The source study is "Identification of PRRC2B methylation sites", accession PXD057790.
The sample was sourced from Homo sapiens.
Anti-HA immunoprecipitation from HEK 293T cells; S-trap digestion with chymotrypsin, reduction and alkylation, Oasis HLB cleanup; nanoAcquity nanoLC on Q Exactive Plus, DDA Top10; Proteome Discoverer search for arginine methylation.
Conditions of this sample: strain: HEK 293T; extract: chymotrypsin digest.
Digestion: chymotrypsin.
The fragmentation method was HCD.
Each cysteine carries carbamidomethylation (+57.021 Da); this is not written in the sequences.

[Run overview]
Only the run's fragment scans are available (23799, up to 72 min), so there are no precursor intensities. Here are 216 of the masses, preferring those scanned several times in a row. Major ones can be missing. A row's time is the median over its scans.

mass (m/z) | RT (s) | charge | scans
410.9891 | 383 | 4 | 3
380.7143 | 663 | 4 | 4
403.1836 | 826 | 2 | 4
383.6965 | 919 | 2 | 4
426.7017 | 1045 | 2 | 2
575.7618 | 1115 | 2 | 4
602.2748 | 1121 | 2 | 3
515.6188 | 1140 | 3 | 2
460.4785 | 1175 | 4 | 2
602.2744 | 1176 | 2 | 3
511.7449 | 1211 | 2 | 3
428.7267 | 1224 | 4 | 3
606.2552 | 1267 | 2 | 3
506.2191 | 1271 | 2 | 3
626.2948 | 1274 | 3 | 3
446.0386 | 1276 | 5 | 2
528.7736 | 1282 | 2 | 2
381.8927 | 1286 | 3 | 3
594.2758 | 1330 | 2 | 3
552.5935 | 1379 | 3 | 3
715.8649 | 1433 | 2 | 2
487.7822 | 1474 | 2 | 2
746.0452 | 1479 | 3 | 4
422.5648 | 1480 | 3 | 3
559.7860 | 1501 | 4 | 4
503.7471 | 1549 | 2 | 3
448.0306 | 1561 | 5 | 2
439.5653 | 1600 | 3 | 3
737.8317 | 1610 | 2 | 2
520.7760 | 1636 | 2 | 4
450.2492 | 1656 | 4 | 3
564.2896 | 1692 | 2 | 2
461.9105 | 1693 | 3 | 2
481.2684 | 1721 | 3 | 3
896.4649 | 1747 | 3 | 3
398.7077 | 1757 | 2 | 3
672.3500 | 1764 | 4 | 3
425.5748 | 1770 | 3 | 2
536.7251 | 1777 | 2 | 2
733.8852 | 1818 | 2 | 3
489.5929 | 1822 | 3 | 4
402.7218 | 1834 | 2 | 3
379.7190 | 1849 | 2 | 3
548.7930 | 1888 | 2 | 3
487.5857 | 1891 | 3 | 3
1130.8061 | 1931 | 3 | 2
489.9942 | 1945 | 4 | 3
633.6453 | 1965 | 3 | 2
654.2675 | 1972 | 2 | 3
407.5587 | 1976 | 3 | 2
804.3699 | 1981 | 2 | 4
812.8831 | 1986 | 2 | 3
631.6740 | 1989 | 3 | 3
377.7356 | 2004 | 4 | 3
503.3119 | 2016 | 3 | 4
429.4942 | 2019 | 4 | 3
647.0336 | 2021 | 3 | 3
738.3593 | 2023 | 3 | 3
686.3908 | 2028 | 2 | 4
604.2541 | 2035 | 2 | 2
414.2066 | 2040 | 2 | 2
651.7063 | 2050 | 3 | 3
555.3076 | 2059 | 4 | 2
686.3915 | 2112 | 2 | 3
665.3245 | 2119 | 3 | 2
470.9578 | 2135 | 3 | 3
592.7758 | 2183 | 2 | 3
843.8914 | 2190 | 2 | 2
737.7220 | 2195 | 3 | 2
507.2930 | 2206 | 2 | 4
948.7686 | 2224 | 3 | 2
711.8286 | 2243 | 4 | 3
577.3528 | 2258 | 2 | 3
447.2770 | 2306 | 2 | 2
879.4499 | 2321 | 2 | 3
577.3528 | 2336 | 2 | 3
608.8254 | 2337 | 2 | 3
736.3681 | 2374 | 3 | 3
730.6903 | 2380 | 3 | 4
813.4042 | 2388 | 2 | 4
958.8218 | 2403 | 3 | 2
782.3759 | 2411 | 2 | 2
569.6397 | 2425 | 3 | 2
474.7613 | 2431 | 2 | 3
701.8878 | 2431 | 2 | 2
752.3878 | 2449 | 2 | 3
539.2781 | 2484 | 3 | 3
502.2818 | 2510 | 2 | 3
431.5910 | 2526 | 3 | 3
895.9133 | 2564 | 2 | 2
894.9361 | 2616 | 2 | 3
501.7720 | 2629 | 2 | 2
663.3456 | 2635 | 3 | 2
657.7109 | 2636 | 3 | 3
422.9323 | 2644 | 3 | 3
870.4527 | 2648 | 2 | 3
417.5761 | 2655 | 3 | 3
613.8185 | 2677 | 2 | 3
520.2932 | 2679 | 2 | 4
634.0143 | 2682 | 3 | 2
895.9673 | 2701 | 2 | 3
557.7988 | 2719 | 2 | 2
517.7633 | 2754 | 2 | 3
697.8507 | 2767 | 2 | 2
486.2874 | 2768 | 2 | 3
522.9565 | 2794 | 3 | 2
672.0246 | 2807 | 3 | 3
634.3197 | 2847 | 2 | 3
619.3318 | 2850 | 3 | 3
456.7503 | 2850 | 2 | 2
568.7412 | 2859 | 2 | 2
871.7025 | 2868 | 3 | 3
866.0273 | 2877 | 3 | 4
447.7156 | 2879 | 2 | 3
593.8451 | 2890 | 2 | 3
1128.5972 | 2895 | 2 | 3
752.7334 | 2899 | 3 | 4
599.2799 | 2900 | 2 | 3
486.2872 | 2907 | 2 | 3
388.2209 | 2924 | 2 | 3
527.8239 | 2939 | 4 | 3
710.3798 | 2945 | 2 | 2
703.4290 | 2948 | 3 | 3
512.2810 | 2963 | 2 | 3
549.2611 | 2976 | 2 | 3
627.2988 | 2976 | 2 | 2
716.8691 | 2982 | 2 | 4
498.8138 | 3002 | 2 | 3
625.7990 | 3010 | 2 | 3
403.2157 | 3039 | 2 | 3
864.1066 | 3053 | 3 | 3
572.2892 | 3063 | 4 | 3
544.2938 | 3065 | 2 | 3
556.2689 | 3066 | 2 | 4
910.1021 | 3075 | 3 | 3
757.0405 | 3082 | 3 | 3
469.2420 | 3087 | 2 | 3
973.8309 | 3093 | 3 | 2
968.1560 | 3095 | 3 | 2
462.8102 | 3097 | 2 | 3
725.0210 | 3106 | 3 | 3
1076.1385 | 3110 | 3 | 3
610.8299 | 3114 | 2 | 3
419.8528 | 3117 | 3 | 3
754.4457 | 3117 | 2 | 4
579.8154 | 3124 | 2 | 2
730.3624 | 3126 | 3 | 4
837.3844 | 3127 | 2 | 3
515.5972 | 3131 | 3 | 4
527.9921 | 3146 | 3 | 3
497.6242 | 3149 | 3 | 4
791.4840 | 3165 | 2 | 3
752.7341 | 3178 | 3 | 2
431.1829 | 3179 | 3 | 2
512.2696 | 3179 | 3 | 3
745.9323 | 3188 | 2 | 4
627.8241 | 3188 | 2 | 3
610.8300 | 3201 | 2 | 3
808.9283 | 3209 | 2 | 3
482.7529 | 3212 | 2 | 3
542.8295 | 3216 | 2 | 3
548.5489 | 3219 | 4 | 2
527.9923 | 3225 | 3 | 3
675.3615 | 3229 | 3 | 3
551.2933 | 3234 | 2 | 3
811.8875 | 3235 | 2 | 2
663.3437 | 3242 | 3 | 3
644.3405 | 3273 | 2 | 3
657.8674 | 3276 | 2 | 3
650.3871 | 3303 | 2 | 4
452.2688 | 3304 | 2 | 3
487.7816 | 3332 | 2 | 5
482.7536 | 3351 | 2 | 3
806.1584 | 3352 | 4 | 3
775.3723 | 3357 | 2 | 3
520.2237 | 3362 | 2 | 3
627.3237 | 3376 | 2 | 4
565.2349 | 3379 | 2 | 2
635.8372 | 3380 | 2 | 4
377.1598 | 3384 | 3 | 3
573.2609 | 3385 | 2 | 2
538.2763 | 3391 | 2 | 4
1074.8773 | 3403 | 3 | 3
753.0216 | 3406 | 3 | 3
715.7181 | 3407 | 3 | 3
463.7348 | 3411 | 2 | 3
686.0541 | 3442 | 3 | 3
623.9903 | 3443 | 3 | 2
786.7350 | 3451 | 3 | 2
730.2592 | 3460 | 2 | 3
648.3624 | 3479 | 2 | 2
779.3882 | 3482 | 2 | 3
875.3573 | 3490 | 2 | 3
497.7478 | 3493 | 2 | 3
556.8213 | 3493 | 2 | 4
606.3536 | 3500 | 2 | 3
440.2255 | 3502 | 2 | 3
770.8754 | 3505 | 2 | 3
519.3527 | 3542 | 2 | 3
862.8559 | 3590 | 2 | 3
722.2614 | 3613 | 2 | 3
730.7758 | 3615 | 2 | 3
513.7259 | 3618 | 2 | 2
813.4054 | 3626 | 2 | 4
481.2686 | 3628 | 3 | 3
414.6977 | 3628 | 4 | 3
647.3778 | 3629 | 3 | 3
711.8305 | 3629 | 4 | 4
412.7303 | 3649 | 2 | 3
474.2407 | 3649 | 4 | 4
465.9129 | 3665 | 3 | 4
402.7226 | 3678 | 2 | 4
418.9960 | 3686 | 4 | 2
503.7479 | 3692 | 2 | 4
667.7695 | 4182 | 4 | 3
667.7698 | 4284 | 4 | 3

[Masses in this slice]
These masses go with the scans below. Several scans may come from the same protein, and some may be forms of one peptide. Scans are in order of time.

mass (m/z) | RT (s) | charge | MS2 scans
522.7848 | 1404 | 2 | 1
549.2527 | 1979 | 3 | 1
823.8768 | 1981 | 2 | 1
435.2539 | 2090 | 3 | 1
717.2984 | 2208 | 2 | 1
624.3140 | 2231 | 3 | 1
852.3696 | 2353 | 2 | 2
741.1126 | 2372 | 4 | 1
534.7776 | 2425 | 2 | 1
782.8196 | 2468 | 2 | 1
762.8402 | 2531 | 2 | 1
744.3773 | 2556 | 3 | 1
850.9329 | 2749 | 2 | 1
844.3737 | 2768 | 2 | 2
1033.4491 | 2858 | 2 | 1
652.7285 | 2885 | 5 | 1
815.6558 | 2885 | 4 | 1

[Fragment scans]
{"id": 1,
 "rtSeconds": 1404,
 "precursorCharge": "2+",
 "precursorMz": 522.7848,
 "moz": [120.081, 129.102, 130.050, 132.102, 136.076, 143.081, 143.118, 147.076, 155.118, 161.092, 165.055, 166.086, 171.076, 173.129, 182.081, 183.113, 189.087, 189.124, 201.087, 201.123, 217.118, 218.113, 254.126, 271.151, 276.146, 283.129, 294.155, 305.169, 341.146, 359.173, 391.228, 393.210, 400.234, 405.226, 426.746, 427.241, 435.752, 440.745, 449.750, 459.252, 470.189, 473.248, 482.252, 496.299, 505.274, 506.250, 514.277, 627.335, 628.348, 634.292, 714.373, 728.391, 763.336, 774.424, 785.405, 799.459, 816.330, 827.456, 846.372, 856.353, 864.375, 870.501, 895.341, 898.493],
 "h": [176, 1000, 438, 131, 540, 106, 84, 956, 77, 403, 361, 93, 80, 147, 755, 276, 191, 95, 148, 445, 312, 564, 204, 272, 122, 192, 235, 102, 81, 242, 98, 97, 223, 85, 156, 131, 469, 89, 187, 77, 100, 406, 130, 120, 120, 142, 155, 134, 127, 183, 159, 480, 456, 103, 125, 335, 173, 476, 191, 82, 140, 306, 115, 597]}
Call: NRPKMSLAQ (very strong, 99%)
Marked peaks:
147.08  y1
218.11  y2
774.42  y7
271.15  b2
496.30  b4
627.34  b5
714.37  b6
827.46  b7
898.49  b8
449.75  b8++
130.05  y1-NH3
201.09  y2-NH3
254.13  b2-NH3
305.17  b5-H2O++
405.23  b7-H2O++
440.75  b8-H2O++
799.46  a7
870.50  a8
628.35  int PKMSLA

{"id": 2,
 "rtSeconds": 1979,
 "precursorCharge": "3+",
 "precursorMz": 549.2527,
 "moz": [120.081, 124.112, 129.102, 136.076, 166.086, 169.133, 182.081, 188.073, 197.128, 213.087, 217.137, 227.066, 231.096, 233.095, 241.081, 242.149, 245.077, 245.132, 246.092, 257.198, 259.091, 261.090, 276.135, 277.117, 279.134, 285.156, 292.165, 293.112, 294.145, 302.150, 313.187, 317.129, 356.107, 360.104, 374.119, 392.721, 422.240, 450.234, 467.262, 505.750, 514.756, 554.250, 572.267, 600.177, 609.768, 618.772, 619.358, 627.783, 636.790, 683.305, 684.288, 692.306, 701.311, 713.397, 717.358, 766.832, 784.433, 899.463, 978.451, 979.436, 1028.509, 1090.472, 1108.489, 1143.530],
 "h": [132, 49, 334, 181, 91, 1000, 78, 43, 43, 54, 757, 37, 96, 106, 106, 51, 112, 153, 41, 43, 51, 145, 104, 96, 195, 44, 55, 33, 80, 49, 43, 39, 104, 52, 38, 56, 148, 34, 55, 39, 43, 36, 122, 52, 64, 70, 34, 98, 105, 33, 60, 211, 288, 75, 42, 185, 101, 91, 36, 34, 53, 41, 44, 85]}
Call: LMEEDEDAYKKQF (very strong, 99%)
Marked peaks:
166.09  y1
294.15  y2
422.24  y3
713.40  y5
784.43  y6
392.72  y6++
899.46  y7
450.23  y7++
1028.51  y8
514.76  y8++
1143.53  y9
572.27  y9++
636.79  y10++
701.31  y11++
766.83  y12++
245.13  b2
276.14  y2-H2O
277.12  y2-NH3
505.75  y8-H2O++
627.78  y10-H2O++
692.31  y11-H2O++
217.14  a2
227.07  int ED-H2O
231.10  int EE-CO
233.10  int ME-CO
241.08  int EE-H2O
245.08  int ED
257.20  int KK
259.09  int EE
261.09  int ME
292.17  int YK
356.11  int EED-H2O
360.10  int DED
374.12  int EED
120.08  imm. F
136.08  imm. Y

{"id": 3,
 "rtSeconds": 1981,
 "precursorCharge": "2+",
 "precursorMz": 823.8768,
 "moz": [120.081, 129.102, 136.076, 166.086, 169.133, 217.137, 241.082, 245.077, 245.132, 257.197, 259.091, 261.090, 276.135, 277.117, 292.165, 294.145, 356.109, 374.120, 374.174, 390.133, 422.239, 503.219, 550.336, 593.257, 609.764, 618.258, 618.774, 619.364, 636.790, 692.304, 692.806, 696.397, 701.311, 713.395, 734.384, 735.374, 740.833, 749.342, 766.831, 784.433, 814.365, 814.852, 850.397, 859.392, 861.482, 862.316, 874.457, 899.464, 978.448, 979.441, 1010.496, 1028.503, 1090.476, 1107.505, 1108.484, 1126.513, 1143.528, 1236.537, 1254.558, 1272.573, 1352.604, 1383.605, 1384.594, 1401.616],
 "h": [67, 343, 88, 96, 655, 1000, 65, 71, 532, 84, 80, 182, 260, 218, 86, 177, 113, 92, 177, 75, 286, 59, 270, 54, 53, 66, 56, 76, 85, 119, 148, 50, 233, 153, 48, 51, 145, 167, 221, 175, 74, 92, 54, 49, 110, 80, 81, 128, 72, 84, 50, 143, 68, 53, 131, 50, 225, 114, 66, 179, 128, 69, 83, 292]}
Call: LMEEDEDAYKKQF picked at isotope +1 (very strong, 99%)
Marked peaks:
166.09  y1
294.15  y2
422.24  y3
550.34  y4
713.40  y5
784.43  y6
899.46  y7
1028.50  y8
1143.53  y9
1272.57  y10
636.79  y10++
1401.62  y11
701.31  y11++
766.83  y12++
245.13  b2
374.17  b3
503.22  b4
862.32  b7
1352.60  b11
740.83  b12++
276.14  y2-H2O
277.12  y2-NH3
1010.50  y8-H2O
1126.51  y9-NH3
1254.56  y10-H2O
1383.61  y11-H2O
1384.59  y11-NH3
692.30  y11-H2O++
217.14  a2
814.37  precursor-H2O++
241.08  int EE-H2O
245.08  int ED
257.20  int KK
259.09  int EE
261.09  int ME
292.17  int YK
356.11  int EED-H2O
374.12  int EED
390.13  int MEE
120.08  imm. F
136.08  imm. Y
692.81  y11-H2O++ iso1

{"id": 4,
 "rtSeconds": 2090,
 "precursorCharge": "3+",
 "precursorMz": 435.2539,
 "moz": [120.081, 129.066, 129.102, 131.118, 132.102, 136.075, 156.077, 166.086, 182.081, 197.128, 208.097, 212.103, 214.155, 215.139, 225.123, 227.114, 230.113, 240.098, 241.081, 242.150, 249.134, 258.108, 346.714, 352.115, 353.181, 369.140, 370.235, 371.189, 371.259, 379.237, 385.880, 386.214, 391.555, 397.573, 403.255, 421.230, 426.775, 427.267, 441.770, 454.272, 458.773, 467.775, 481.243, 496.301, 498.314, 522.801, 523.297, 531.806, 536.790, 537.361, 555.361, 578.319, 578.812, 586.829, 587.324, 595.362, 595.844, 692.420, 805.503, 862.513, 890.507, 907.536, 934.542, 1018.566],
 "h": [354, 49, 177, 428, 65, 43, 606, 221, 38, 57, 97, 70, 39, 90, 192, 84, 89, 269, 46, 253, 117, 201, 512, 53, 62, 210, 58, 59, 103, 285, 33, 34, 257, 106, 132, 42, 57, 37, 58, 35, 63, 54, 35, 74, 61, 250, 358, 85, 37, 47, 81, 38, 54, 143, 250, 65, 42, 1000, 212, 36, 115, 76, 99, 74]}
Call: LQQELPVRIAH (very strong, 99%)
Marked peaks:
156.08  y1
227.11  y2
496.30  y4
595.36  y5
692.42  y6
346.71  y6++
805.50  y7
403.26  y7++
934.54  y8
467.78  y8++
531.81  y9++
242.15  b2
458.77  y8-H2O++
522.80  y9-H2O++
523.30  y9-NH3++
586.83  y10-H2O++
587.32  y10-NH3++
225.12  b2-NH3
353.18  b3-NH3
481.24  b4-H2O
214.16  a2
197.13  int PV
230.11  int QE-CO
240.10  int QE-H2O
258.11  int QE
371.19  int QEL

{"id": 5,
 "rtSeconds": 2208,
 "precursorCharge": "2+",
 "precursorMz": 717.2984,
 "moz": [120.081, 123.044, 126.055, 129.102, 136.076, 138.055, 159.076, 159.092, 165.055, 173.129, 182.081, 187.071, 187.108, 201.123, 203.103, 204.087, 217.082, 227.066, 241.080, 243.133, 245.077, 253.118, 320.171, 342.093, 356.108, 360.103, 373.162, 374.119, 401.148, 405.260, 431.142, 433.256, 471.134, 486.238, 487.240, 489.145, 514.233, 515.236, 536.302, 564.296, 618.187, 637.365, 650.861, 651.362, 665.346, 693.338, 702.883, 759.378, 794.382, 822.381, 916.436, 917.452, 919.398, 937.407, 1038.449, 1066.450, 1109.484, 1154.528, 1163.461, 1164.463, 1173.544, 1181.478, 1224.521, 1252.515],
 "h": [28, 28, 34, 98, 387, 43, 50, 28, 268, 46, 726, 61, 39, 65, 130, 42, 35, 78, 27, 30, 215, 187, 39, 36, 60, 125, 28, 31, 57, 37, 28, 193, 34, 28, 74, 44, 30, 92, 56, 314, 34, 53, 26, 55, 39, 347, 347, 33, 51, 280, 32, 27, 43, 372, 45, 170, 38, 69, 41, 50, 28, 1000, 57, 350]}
Call: RYLMEEDEDAY (very strong, 99%)
Marked peaks:
182.08  y1
253.12  y2
320.17  b2
433.26  b3
564.30  b4
693.34  b5
822.38  b6
937.41  b7
1066.45  b8
1181.48  b9
1252.52  b10
919.40  b7-H2O
1163.46  b9-H2O
405.26  a3
536.30  a4
665.35  a5
794.38  a6
1038.45  a8
1224.52  a10
159.08  int DA-CO
187.07  int DA
217.08  int ED-CO
227.07  int ED-H2O
245.08  int ED
342.09  int DED-H2O
356.11  int EED-H2O
360.10  int DED
374.12  int EED
431.14  int DEDA
489.15  int EDED
136.08  imm. Y
1164.46  b9-H2O iso1

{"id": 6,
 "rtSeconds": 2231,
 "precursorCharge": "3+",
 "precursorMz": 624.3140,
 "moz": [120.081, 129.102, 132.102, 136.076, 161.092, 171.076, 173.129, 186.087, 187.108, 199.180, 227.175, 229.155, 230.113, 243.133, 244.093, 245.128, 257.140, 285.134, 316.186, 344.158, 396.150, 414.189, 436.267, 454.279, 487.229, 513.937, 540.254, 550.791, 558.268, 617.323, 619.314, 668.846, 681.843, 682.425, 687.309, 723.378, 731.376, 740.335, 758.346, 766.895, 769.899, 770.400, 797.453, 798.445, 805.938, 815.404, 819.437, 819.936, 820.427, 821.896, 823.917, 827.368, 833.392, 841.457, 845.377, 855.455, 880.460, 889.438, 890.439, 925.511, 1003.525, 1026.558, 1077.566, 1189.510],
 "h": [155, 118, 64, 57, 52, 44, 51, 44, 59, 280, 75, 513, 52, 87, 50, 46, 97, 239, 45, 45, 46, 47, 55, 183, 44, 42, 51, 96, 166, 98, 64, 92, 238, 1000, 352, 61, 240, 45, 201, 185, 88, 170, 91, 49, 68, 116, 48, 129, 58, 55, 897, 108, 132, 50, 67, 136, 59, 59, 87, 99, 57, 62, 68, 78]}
Call: HFTTAEASTQDPRISPL (very strong, 99%)
Marked peaks:
132.10  y1
229.16  y2
316.19  y3
682.43  y6
797.45  y7
925.51  y8
1026.56  y9
285.13  b2
487.23  b4
558.27  b5
687.31  b6
344.16  b6++
758.35  b7
845.38  b8
1189.51  b11
821.90  b15++
540.25  b5-H2O
740.34  b7-H2O
827.37  b8-H2O
414.19  b8-H2O++
257.14  a2
230.11  int TQ
244.09  int QD
454.28  int PRIS
120.08  imm. F

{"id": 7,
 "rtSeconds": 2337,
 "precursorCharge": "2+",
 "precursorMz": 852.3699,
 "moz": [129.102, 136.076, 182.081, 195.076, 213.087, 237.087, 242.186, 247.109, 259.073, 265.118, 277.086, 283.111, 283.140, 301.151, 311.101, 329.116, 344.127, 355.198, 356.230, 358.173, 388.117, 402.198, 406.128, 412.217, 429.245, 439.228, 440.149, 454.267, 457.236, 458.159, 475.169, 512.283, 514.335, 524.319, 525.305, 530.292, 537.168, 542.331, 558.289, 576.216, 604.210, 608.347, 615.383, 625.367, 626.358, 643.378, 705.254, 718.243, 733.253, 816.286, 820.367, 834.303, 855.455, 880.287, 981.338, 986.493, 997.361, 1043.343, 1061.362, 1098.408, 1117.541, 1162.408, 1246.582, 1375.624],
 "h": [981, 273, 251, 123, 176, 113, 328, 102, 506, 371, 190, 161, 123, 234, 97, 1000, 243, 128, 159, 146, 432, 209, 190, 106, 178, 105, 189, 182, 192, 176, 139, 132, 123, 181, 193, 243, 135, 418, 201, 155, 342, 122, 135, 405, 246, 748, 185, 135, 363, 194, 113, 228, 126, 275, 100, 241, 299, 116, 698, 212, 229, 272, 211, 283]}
Call: IKNSVTPDMMEEM[Oxidation]Y (very strong, 99%)
Marked peaks:
182.08  y1
329.12  y2
458.16  y3
718.24  y5
1061.36  y8
1162.41  y9
242.19  b2
356.23  b3
542.33  b5
643.38  b6
855.46  b8
986.49  b9
1117.54  b10
1246.58  b11
1375.62  b12
265.12  y2-CH4SO
440.15  y3-H2O
997.36  y8-CH4SO
1043.34  y8-H2O
1098.41  y9-CH4SO
524.32  b5-H2O
525.31  b5-NH3
625.37  b6-H2O
514.34  a5
615.38  a6
820.37  precursor-CH4SO++
213.09  int PD
259.07  int EM[Oxidation]-H2O
277.09  int EM[Oxidation]
283.14  int NSV-H2O
301.15  int NSV
344.13  int PDM
388.12  int EEM[Oxidation]-H2O
402.20  int NSVT
406.13  int EEM[Oxidation]
429.25  int KNSV
475.17  int PDMM
537.17  int MEEM[Oxidation]
604.21  int PDMME
733.25  int PDMMEE
136.08  imm. Y

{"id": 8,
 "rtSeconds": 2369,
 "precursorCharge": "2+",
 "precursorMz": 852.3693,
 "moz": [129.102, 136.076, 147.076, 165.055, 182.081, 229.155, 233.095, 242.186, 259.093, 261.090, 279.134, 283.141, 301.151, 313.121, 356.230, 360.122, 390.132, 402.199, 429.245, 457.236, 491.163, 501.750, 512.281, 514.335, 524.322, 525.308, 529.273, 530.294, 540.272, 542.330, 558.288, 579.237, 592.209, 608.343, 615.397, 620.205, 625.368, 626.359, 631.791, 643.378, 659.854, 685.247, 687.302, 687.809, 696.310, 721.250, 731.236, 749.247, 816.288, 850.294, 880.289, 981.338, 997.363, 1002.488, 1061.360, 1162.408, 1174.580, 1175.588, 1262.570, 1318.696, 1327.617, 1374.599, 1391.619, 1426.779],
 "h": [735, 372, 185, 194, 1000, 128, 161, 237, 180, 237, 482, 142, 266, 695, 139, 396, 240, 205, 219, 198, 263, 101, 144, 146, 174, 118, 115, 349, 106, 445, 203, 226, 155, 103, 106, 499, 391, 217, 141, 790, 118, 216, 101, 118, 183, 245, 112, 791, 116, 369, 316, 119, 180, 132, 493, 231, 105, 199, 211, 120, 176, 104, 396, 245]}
Same precursor as scan 7. A modification may sit on another residue here, which would move the fragments between the two sites. The peaks in common include scan 7's b2, b3, b5, b6, y1, y8 and y9.
Call: IKNSVTPDM[Oxidation]MEEMY (very strong, 98%)
Marked peaks:
182.08  y1
313.12  y2
1061.36  y8
1162.41  y9
242.19  b2
356.23  b3
542.33  b5
643.38  b6
1002.49  b9
501.75  b9++
1262.57  b11
631.79  b11++
1391.62  b12
696.31  b12++
997.36  y8-CH4SO
524.32  b5-H2O
525.31  b5-NH3
625.37  b6-H2O
1327.62  b12-CH4SO
1374.60  b12-NH3
687.30  b12-H2O++
514.34  a5
233.10  int ME-CO
259.09  int EE
261.09  int ME
283.14  int NSV-H2O
301.15  int NSV
360.12  int PDM[Oxidation]
390.13  int MEE
402.20  int NSVT
429.25  int KNSV
491.16  int PDM[Oxidation]M
620.21  int PDM[Oxidation]ME
749.25  int PDM[Oxidation]MEE
136.08  imm. Y
687.81  b12-H2O++ iso1

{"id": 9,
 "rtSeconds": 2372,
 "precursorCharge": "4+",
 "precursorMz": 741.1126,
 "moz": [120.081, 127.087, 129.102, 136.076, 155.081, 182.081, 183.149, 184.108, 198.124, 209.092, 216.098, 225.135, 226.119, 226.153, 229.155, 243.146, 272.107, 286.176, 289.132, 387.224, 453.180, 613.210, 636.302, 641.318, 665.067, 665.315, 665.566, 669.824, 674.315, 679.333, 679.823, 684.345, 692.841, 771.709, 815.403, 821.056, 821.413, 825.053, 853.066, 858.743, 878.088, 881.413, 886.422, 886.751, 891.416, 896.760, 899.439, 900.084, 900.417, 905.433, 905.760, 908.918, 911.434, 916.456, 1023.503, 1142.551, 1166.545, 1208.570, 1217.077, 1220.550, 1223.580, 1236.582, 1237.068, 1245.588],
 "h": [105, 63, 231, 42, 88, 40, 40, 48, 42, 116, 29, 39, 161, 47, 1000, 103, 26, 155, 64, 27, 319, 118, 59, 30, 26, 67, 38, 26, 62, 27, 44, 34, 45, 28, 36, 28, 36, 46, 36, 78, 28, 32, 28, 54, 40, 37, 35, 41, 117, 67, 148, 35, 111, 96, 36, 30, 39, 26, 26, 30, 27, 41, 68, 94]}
Call: NKPKSEMTPEELQKREEEEFNTGPL picked at isotope +1 (moderate, 80%); else NKPKSEMTPEELQKREEEEFN[Deamidated]TGPL (very weak, 5%)
The extra dalton could be deamidation or an isotope peak.
Marked peaks (top candidate):
229.16  y2
286.18  y3
387.22  y4
243.15  b2
815.40  b7
916.46  b8
1142.55  b10
636.30  b11++
692.84  b12++
771.71  b19+++
858.74  b21+++
911.43  b23+++
225.14  b2-H2O
226.12  b2-NH3
127.09  int GP-CO
155.08  int GP
216.10  int NT
226.15  int KP
674.32  int PKSEMT
120.08  imm. F

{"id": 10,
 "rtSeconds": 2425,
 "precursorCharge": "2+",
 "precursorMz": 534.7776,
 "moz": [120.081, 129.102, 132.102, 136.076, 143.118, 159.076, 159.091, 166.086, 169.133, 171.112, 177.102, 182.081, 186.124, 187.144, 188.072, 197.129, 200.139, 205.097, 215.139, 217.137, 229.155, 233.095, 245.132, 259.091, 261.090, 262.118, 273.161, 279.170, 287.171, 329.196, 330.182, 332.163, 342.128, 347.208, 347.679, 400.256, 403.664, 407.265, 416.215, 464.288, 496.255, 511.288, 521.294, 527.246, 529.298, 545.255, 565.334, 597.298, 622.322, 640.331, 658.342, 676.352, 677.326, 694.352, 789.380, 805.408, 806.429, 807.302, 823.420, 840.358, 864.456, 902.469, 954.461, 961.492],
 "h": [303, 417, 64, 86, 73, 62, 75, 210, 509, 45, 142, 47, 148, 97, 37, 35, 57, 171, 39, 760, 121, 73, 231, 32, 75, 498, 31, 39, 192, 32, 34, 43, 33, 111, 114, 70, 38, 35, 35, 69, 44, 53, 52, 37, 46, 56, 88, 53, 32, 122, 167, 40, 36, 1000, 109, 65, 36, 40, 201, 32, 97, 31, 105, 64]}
Call: GFGLPTSRAY (very strong, 99%)
Marked peaks:
182.08  y1
496.26  y4
597.30  y5
694.35  y6
347.68  y6++
864.46  y8
205.10  b2
262.12  b3
677.33  y6-NH3
177.10  a2
120.08  imm. F
136.08  imm. Y

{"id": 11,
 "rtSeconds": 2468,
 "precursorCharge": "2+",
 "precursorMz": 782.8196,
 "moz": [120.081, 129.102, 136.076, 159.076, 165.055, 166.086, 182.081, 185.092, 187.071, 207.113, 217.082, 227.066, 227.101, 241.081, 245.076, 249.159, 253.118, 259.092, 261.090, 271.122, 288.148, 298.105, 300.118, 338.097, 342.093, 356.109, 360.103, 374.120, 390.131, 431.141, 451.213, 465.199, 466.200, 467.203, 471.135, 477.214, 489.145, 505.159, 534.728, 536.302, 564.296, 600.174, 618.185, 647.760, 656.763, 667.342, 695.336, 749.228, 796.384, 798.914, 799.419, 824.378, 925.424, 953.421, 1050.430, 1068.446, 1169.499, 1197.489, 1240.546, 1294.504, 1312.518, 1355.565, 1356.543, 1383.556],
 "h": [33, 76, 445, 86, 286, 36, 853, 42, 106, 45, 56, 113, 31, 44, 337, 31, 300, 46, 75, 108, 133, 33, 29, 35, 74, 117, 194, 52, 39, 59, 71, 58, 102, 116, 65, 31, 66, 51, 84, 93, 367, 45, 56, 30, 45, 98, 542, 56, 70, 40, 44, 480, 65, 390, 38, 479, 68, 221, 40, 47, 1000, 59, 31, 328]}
Against scan 5, this peptide measures about 131.04 Da heavier. The peaks in common include scan 5's y1 and y2. Moved by the same mass: scan 5's b2 to 451.21 (b3 here), b3 to 564.30 (b4 here), b4 to 695.34 (b5 here), b5 to 824.38 (b6 here), b6 to 953.42 (b7 here).
Call: MRYLMEEDEDAY (very strong, 99%)
Marked peaks:
182.08  y1
253.12  y2
288.15  b2
451.21  b3
564.30  b4
695.34  b5
824.38  b6
953.42  b7
477.21  b7++
1068.45  b8
534.73  b8++
1197.49  b9
1312.52  b10
656.76  b10++
1383.56  b11
271.12  b2-NH3
1050.43  b8-H2O
1294.50  b10-H2O
647.76  b10-H2O++
536.30  a4
667.34  a5
796.38  a6
925.42  a7
1169.50  a9
1355.57  a11
159.08  int DA-CO
187.07  int DA
217.08  int ED-CO
227.07  int ED-H2O
241.08  int EE-H2O
245.08  int ED
259.09  int EE
261.09  int ME
342.09  int DED-H2O
356.11  int EED-H2O
360.10  int DED
374.12  int EED
390.13  int MEE
431.14  int DEDA
489.15  int EDED
505.16  int MEED
136.08  imm. Y

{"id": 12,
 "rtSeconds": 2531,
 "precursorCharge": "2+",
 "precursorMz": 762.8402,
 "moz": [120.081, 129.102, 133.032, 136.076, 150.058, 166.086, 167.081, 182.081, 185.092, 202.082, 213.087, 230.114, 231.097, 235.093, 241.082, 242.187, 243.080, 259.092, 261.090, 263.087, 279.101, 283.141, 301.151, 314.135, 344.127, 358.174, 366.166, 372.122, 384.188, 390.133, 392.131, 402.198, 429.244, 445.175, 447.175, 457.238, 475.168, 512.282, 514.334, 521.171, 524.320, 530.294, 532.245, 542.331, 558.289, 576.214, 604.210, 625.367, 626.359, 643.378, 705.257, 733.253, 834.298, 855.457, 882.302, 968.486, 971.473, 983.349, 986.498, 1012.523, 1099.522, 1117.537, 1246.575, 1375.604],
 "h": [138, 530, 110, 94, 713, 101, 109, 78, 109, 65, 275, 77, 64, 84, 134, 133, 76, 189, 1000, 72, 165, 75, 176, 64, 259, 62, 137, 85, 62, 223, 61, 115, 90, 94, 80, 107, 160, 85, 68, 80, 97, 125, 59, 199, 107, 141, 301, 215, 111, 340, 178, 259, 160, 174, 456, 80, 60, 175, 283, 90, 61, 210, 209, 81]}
Relative to scan 8, the neutral mass is about 179.06 Da lighter. Recurring here: scan 8's b2, b5 and b6. Moved by the same mass: scan 8's y8 to 882.30 (y7 here), y9 to 983.35 (y8 here).
Call: IKNSVTPDMMEEM (very strong, 99%)
Marked peaks:
150.06  y1
279.10  y2
882.30  y7
983.35  y8
242.19  b2
542.33  b5
643.38  b6
855.46  b8
986.50  b9
1117.54  b10
1246.58  b11
261.09  y2-H2O
390.13  y3-H2O
521.17  y4-H2O
524.32  b5-H2O
625.37  b6-H2O
968.49  b9-H2O
1099.52  b10-H2O
514.33  a5
185.09  int PD-CO
202.08  int NS
213.09  int PD
231.10  int EE-CO
235.09  int MM-CO
241.08  int EE-H2O
259.09  int EE
263.09  int MM
283.14  int NSV-H2O
301.15  int NSV
314.14  int TPD
344.13  int PDM
392.13  int MME
402.20  int NSVT
429.24  int KNSV
445.18  int TPDM
475.17  int PDMM
604.21  int PDMME
733.25  int PDMMEE

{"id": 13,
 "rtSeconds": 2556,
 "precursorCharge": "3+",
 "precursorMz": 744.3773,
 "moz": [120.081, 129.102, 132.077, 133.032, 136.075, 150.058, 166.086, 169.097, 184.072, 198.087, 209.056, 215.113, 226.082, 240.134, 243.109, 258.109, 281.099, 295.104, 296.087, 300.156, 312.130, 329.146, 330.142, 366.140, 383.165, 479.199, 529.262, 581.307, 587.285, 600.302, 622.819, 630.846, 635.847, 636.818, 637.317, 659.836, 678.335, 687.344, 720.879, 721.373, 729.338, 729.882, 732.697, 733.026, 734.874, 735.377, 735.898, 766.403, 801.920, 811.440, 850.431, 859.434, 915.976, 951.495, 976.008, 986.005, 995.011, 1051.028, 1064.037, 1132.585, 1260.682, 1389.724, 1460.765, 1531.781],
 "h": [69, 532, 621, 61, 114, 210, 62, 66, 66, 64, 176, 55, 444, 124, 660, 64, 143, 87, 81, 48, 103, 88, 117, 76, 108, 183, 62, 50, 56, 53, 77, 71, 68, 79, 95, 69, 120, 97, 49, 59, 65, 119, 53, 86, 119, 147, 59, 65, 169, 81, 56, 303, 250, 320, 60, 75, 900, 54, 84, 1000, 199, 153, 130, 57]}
Call: NQSAIDAAAEKPSVRLTPTMM (very strong, 99%)
Marked peaks:
150.06  y1
281.10  y2
479.20  y4
1132.59  y10
1260.68  y11
630.85  y11++
1389.72  y12
1460.77  y13
766.40  y14++
801.92  y15++
859.43  y16++
915.98  y17++
951.50  y18++
995.01  y19++
243.11  b2
330.14  b3
976.01  b19++
850.43  y16-H2O++
986.01  y19-H2O++
226.08  b2-NH3
312.13  b3-H2O
383.17  b4-H2O
215.11  a2
258.11  int DAA
300.16  int AID
329.15  int DAAA

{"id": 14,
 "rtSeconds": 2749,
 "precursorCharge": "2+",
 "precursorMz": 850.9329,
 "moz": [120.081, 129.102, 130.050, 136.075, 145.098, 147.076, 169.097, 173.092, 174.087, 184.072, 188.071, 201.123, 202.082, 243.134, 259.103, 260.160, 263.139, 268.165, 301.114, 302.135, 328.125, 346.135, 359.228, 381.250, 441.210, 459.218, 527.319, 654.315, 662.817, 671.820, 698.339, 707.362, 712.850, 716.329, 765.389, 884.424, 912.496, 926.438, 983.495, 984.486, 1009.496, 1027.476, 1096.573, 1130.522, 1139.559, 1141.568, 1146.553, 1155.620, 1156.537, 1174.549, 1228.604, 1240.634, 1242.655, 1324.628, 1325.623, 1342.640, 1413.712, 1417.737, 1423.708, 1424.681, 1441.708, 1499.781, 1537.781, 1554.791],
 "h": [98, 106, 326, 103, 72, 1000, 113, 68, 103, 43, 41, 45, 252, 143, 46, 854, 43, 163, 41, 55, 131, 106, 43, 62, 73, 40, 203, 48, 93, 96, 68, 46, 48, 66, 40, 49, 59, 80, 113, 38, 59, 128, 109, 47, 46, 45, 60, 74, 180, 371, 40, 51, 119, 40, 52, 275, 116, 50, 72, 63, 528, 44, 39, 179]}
Call: NSGSLSSGVHTFPAVLQ (very strong, 99%)
Marked peaks:
147.08  y1
260.16  y2
359.23  y3
527.32  y5
912.50  y8
1155.62  y11
1242.66  y12
1499.78  y15
202.08  b2
259.10  b3
346.14  b4
459.22  b5
926.44  b10
1027.48  b11
1174.55  b12
1342.64  b14
671.82  b14++
1441.71  b15
1554.79  b16
130.05  y1-NH3
243.13  y2-NH3
184.07  b2-H2O
328.13  b4-H2O
441.21  b5-H2O
1156.54  b12-H2O
1324.63  b14-H2O
1325.62  b14-NH3
662.82  b14-H2O++
1423.71  b15-H2O
1424.68  b15-NH3
712.85  b15-NH3++
1537.78  b16-NH3
174.09  a2
1146.55  a12
1413.71  a15
169.10  int PA
201.12  int SL
268.17  int PAV
381.25  int PAVL
120.08  imm. F

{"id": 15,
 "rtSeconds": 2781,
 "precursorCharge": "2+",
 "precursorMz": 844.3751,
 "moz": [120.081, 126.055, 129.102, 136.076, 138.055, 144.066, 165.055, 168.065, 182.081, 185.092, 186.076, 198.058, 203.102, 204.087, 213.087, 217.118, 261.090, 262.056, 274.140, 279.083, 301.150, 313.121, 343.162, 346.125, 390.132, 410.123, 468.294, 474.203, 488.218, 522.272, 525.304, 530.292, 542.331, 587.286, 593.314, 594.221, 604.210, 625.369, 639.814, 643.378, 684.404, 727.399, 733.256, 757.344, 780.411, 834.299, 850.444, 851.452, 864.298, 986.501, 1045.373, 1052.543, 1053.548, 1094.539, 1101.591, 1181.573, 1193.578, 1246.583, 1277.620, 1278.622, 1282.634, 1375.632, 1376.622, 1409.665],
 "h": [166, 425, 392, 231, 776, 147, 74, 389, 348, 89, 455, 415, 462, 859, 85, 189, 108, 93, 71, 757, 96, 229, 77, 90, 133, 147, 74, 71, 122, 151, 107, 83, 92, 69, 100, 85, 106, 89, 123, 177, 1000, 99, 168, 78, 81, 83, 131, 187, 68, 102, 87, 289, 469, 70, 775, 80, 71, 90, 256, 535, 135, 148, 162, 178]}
Against scan 8, this peptide measures about 15.99 Da lighter. Recurring here: that scan's b5, b6, y1 and y2. Moved by the same mass: scan 8's b9 to 986.50, b11 to 1246.58, b12 to 1375.63, y8 to 1045.37.
Call: IKNSVTPDMMEEMY (strong, 90%)
Marked peaks:
182.08  y1
313.12  y2
1045.37  y8
542.33  b5
643.38  b6
986.50  b9
1246.58  b11
1375.63  b12
525.30  b5-NH3
625.37  b6-H2O
136.08  imm. Y

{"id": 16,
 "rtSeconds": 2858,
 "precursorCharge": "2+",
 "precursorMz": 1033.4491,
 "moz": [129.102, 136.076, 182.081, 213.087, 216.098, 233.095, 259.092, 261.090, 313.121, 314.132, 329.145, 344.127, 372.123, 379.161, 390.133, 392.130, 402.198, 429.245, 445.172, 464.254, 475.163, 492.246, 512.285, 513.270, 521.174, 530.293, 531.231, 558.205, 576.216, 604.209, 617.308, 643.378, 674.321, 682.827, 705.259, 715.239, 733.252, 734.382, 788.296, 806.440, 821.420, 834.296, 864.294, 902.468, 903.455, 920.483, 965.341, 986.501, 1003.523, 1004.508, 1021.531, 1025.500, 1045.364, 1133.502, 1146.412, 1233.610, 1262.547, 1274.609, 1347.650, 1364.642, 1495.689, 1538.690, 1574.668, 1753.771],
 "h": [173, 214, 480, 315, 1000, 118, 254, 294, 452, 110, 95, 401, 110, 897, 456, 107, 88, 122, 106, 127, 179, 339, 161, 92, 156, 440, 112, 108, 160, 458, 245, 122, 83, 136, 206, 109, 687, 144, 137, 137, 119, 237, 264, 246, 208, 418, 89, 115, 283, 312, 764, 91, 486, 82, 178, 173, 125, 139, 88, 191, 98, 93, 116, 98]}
Compared with scan 15, this peptide measures about 378.15 Da heavier. Shared peaks include scan 15's y1, y2 and y8. Moved by the same mass: scan 15's b5 to 920.48 (b8 here), b6 to 1021.53 (b9 here), b9 to 1364.64 (b12 here), b12 to 1753.77 (b15 here).
Call: SQYIKNSVTPDMMEEMY (very strong, 99%)
Marked peaks:
182.08  y1
313.12  y2
1045.36  y8
1146.41  y9
216.10  b2
379.16  b3
492.25  b4
734.38  b6
821.42  b7
920.48  b8
1021.53  b9
1233.61  b11
617.31  b11++
1364.64  b12
682.83  b12++
1495.69  b13
1753.77  b15
902.47  b8-H2O
903.46  b8-NH3
1003.52  b9-H2O
1004.51  b9-NH3
674.32  b12-NH3++
213.09  int PD
233.10  int ME-CO
259.09  int EE
261.09  int ME
314.13  int TPD
344.13  int PDM
372.12  int MEE-H2O
390.13  int MEE
392.13  int MME
402.20  int NSVT
429.25  int KNSV
445.17  int TPDM
521.17  int MMEE
604.21  int PDMME
733.25  int PDMMEE
136.08  imm. Y

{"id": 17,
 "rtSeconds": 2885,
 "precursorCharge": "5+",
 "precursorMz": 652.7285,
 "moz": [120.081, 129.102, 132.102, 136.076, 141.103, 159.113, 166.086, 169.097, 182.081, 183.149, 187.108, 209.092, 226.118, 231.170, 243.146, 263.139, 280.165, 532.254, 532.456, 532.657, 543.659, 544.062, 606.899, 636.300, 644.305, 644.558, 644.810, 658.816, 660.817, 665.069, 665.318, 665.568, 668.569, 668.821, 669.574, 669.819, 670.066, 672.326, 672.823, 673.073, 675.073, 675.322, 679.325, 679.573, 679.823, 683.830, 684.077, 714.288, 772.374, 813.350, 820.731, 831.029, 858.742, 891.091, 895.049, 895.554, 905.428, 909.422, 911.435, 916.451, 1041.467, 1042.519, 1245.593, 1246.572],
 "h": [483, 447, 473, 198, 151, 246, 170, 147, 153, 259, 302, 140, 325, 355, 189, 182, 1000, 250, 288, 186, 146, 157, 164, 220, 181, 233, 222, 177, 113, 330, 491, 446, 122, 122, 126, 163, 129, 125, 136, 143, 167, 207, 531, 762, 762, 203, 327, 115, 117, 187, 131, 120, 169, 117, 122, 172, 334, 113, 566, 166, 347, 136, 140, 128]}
Call: NKPKSEMTPEELQKREEEEFNTGPLSVL (strong, 90%)
Marked peaks:
132.10  y1
231.17  y2
243.15  b2
916.45  b8
636.30  b11++
820.73  b20+++
858.74  b21+++
911.44  b23+++
226.12  b2-NH3
683.83  b12-H2O++
120.08  imm. F

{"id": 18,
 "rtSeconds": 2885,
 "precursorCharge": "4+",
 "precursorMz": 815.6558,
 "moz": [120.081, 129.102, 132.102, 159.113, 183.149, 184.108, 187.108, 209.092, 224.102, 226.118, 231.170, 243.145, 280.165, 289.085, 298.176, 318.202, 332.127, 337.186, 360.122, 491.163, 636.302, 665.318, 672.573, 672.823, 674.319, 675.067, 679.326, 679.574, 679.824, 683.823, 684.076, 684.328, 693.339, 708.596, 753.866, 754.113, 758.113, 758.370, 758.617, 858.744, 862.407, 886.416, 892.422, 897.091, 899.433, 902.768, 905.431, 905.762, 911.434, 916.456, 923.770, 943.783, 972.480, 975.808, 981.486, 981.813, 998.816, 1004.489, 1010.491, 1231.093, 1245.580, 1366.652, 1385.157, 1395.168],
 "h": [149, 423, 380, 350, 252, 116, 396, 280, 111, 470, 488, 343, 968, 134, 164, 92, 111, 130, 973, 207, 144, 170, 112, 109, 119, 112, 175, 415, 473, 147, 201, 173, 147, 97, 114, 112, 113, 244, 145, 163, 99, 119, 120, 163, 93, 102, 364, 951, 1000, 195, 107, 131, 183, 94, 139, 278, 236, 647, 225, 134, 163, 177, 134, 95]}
The same neutral mass as scan 17, in a different charge state and at about the same time. Recurring here: that scan's b2, b8, b11++, b21+++, b23+++, y1 and y2.
Call: NKPKSEMTPEELQKREEEEFNTGPLSVL (strong, 90%)
Marked peaks:
132.10  y1
231.17  y2
318.20  y3
243.15  b2
916.46  b8
636.30  b11++
858.74  b21+++
892.42  b22+++
1366.65  b23++
911.43  b23+++
943.78  b24+++
981.49  b25+++
1010.49  b26+++
226.12  b2-NH3
899.43  b8-NH3
684.33  b12-NH3++
280.17  int PLS-H2O
298.18  int PLS
674.32  int PKSEMT
120.08  imm. F
981.81  b25+++ iso1

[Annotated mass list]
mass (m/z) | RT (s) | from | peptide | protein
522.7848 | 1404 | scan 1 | NRPKMSLAQ | RPL5
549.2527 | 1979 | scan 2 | LMEEDEDAYKKQF | RPL5
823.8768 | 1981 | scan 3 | LMEEDEDAYKKQF picked at isotope +1 | RPL5
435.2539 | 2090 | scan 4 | LQQELPVRIAH | BCKDK
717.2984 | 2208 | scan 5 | RYLMEEDEDAY | RPL5
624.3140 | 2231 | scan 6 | HFTTAEASTQDPRISPL | BCKDK
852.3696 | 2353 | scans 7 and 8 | IKNSVTPDMMEEM[Oxidation]Y | RPL5
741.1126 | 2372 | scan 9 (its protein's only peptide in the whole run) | NKPKSEMTPEELQKREEEEFNTGPL picked at isotope +1 (uncertain) | SNRPD2 (rests on one peptide)
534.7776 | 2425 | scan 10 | GFGLPTSRAY | BCKDK
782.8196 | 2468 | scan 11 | MRYLMEEDEDAY | RPL5
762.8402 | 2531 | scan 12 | IKNSVTPDMMEEM | RPL5
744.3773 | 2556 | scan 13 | NQSAIDAAAEKPSVRLTPTMM | BCKDK
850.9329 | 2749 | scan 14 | NSGSLSSGVHTFPAVLQ | -
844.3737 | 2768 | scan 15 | IKNSVTPDMMEEMY | RPL5
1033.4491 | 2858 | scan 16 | SQYIKNSVTPDMMEEMY | RPL5
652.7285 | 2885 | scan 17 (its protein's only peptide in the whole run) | NKPKSEMTPEELQKREEEEFNTGPLSVL | SNRPD2 (rests on one peptide)
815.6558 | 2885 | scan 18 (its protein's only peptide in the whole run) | NKPKSEMTPEELQKREEEEFNTGPLSVL | SNRPD2 (rests on one peptide)

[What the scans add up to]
- Scans 1, 2, 3, 5, 7, 8, 11, 12, 15 and 16: 7 peptides of Large ribosomal subunit protein uL18 (RPL5, P46777). These scans cover residues 208-240 and 267-275 of its 297 residues.
- Scans 4, 6, 10 and 13: 4 peptides of Branched-chain alpha-ketoacid dehydrogenase kinase (BCKDK, O14874). These scans cover residues 55-75, 94-104, 332-348 and 367-376 of its 412 residues.
- Scans 9, 17 and 18: 2 peptides of Small nuclear ribonucleoprotein Sm D2 (SNRPD2, P62316). These scans cover residues 5-32 of its 118 residues.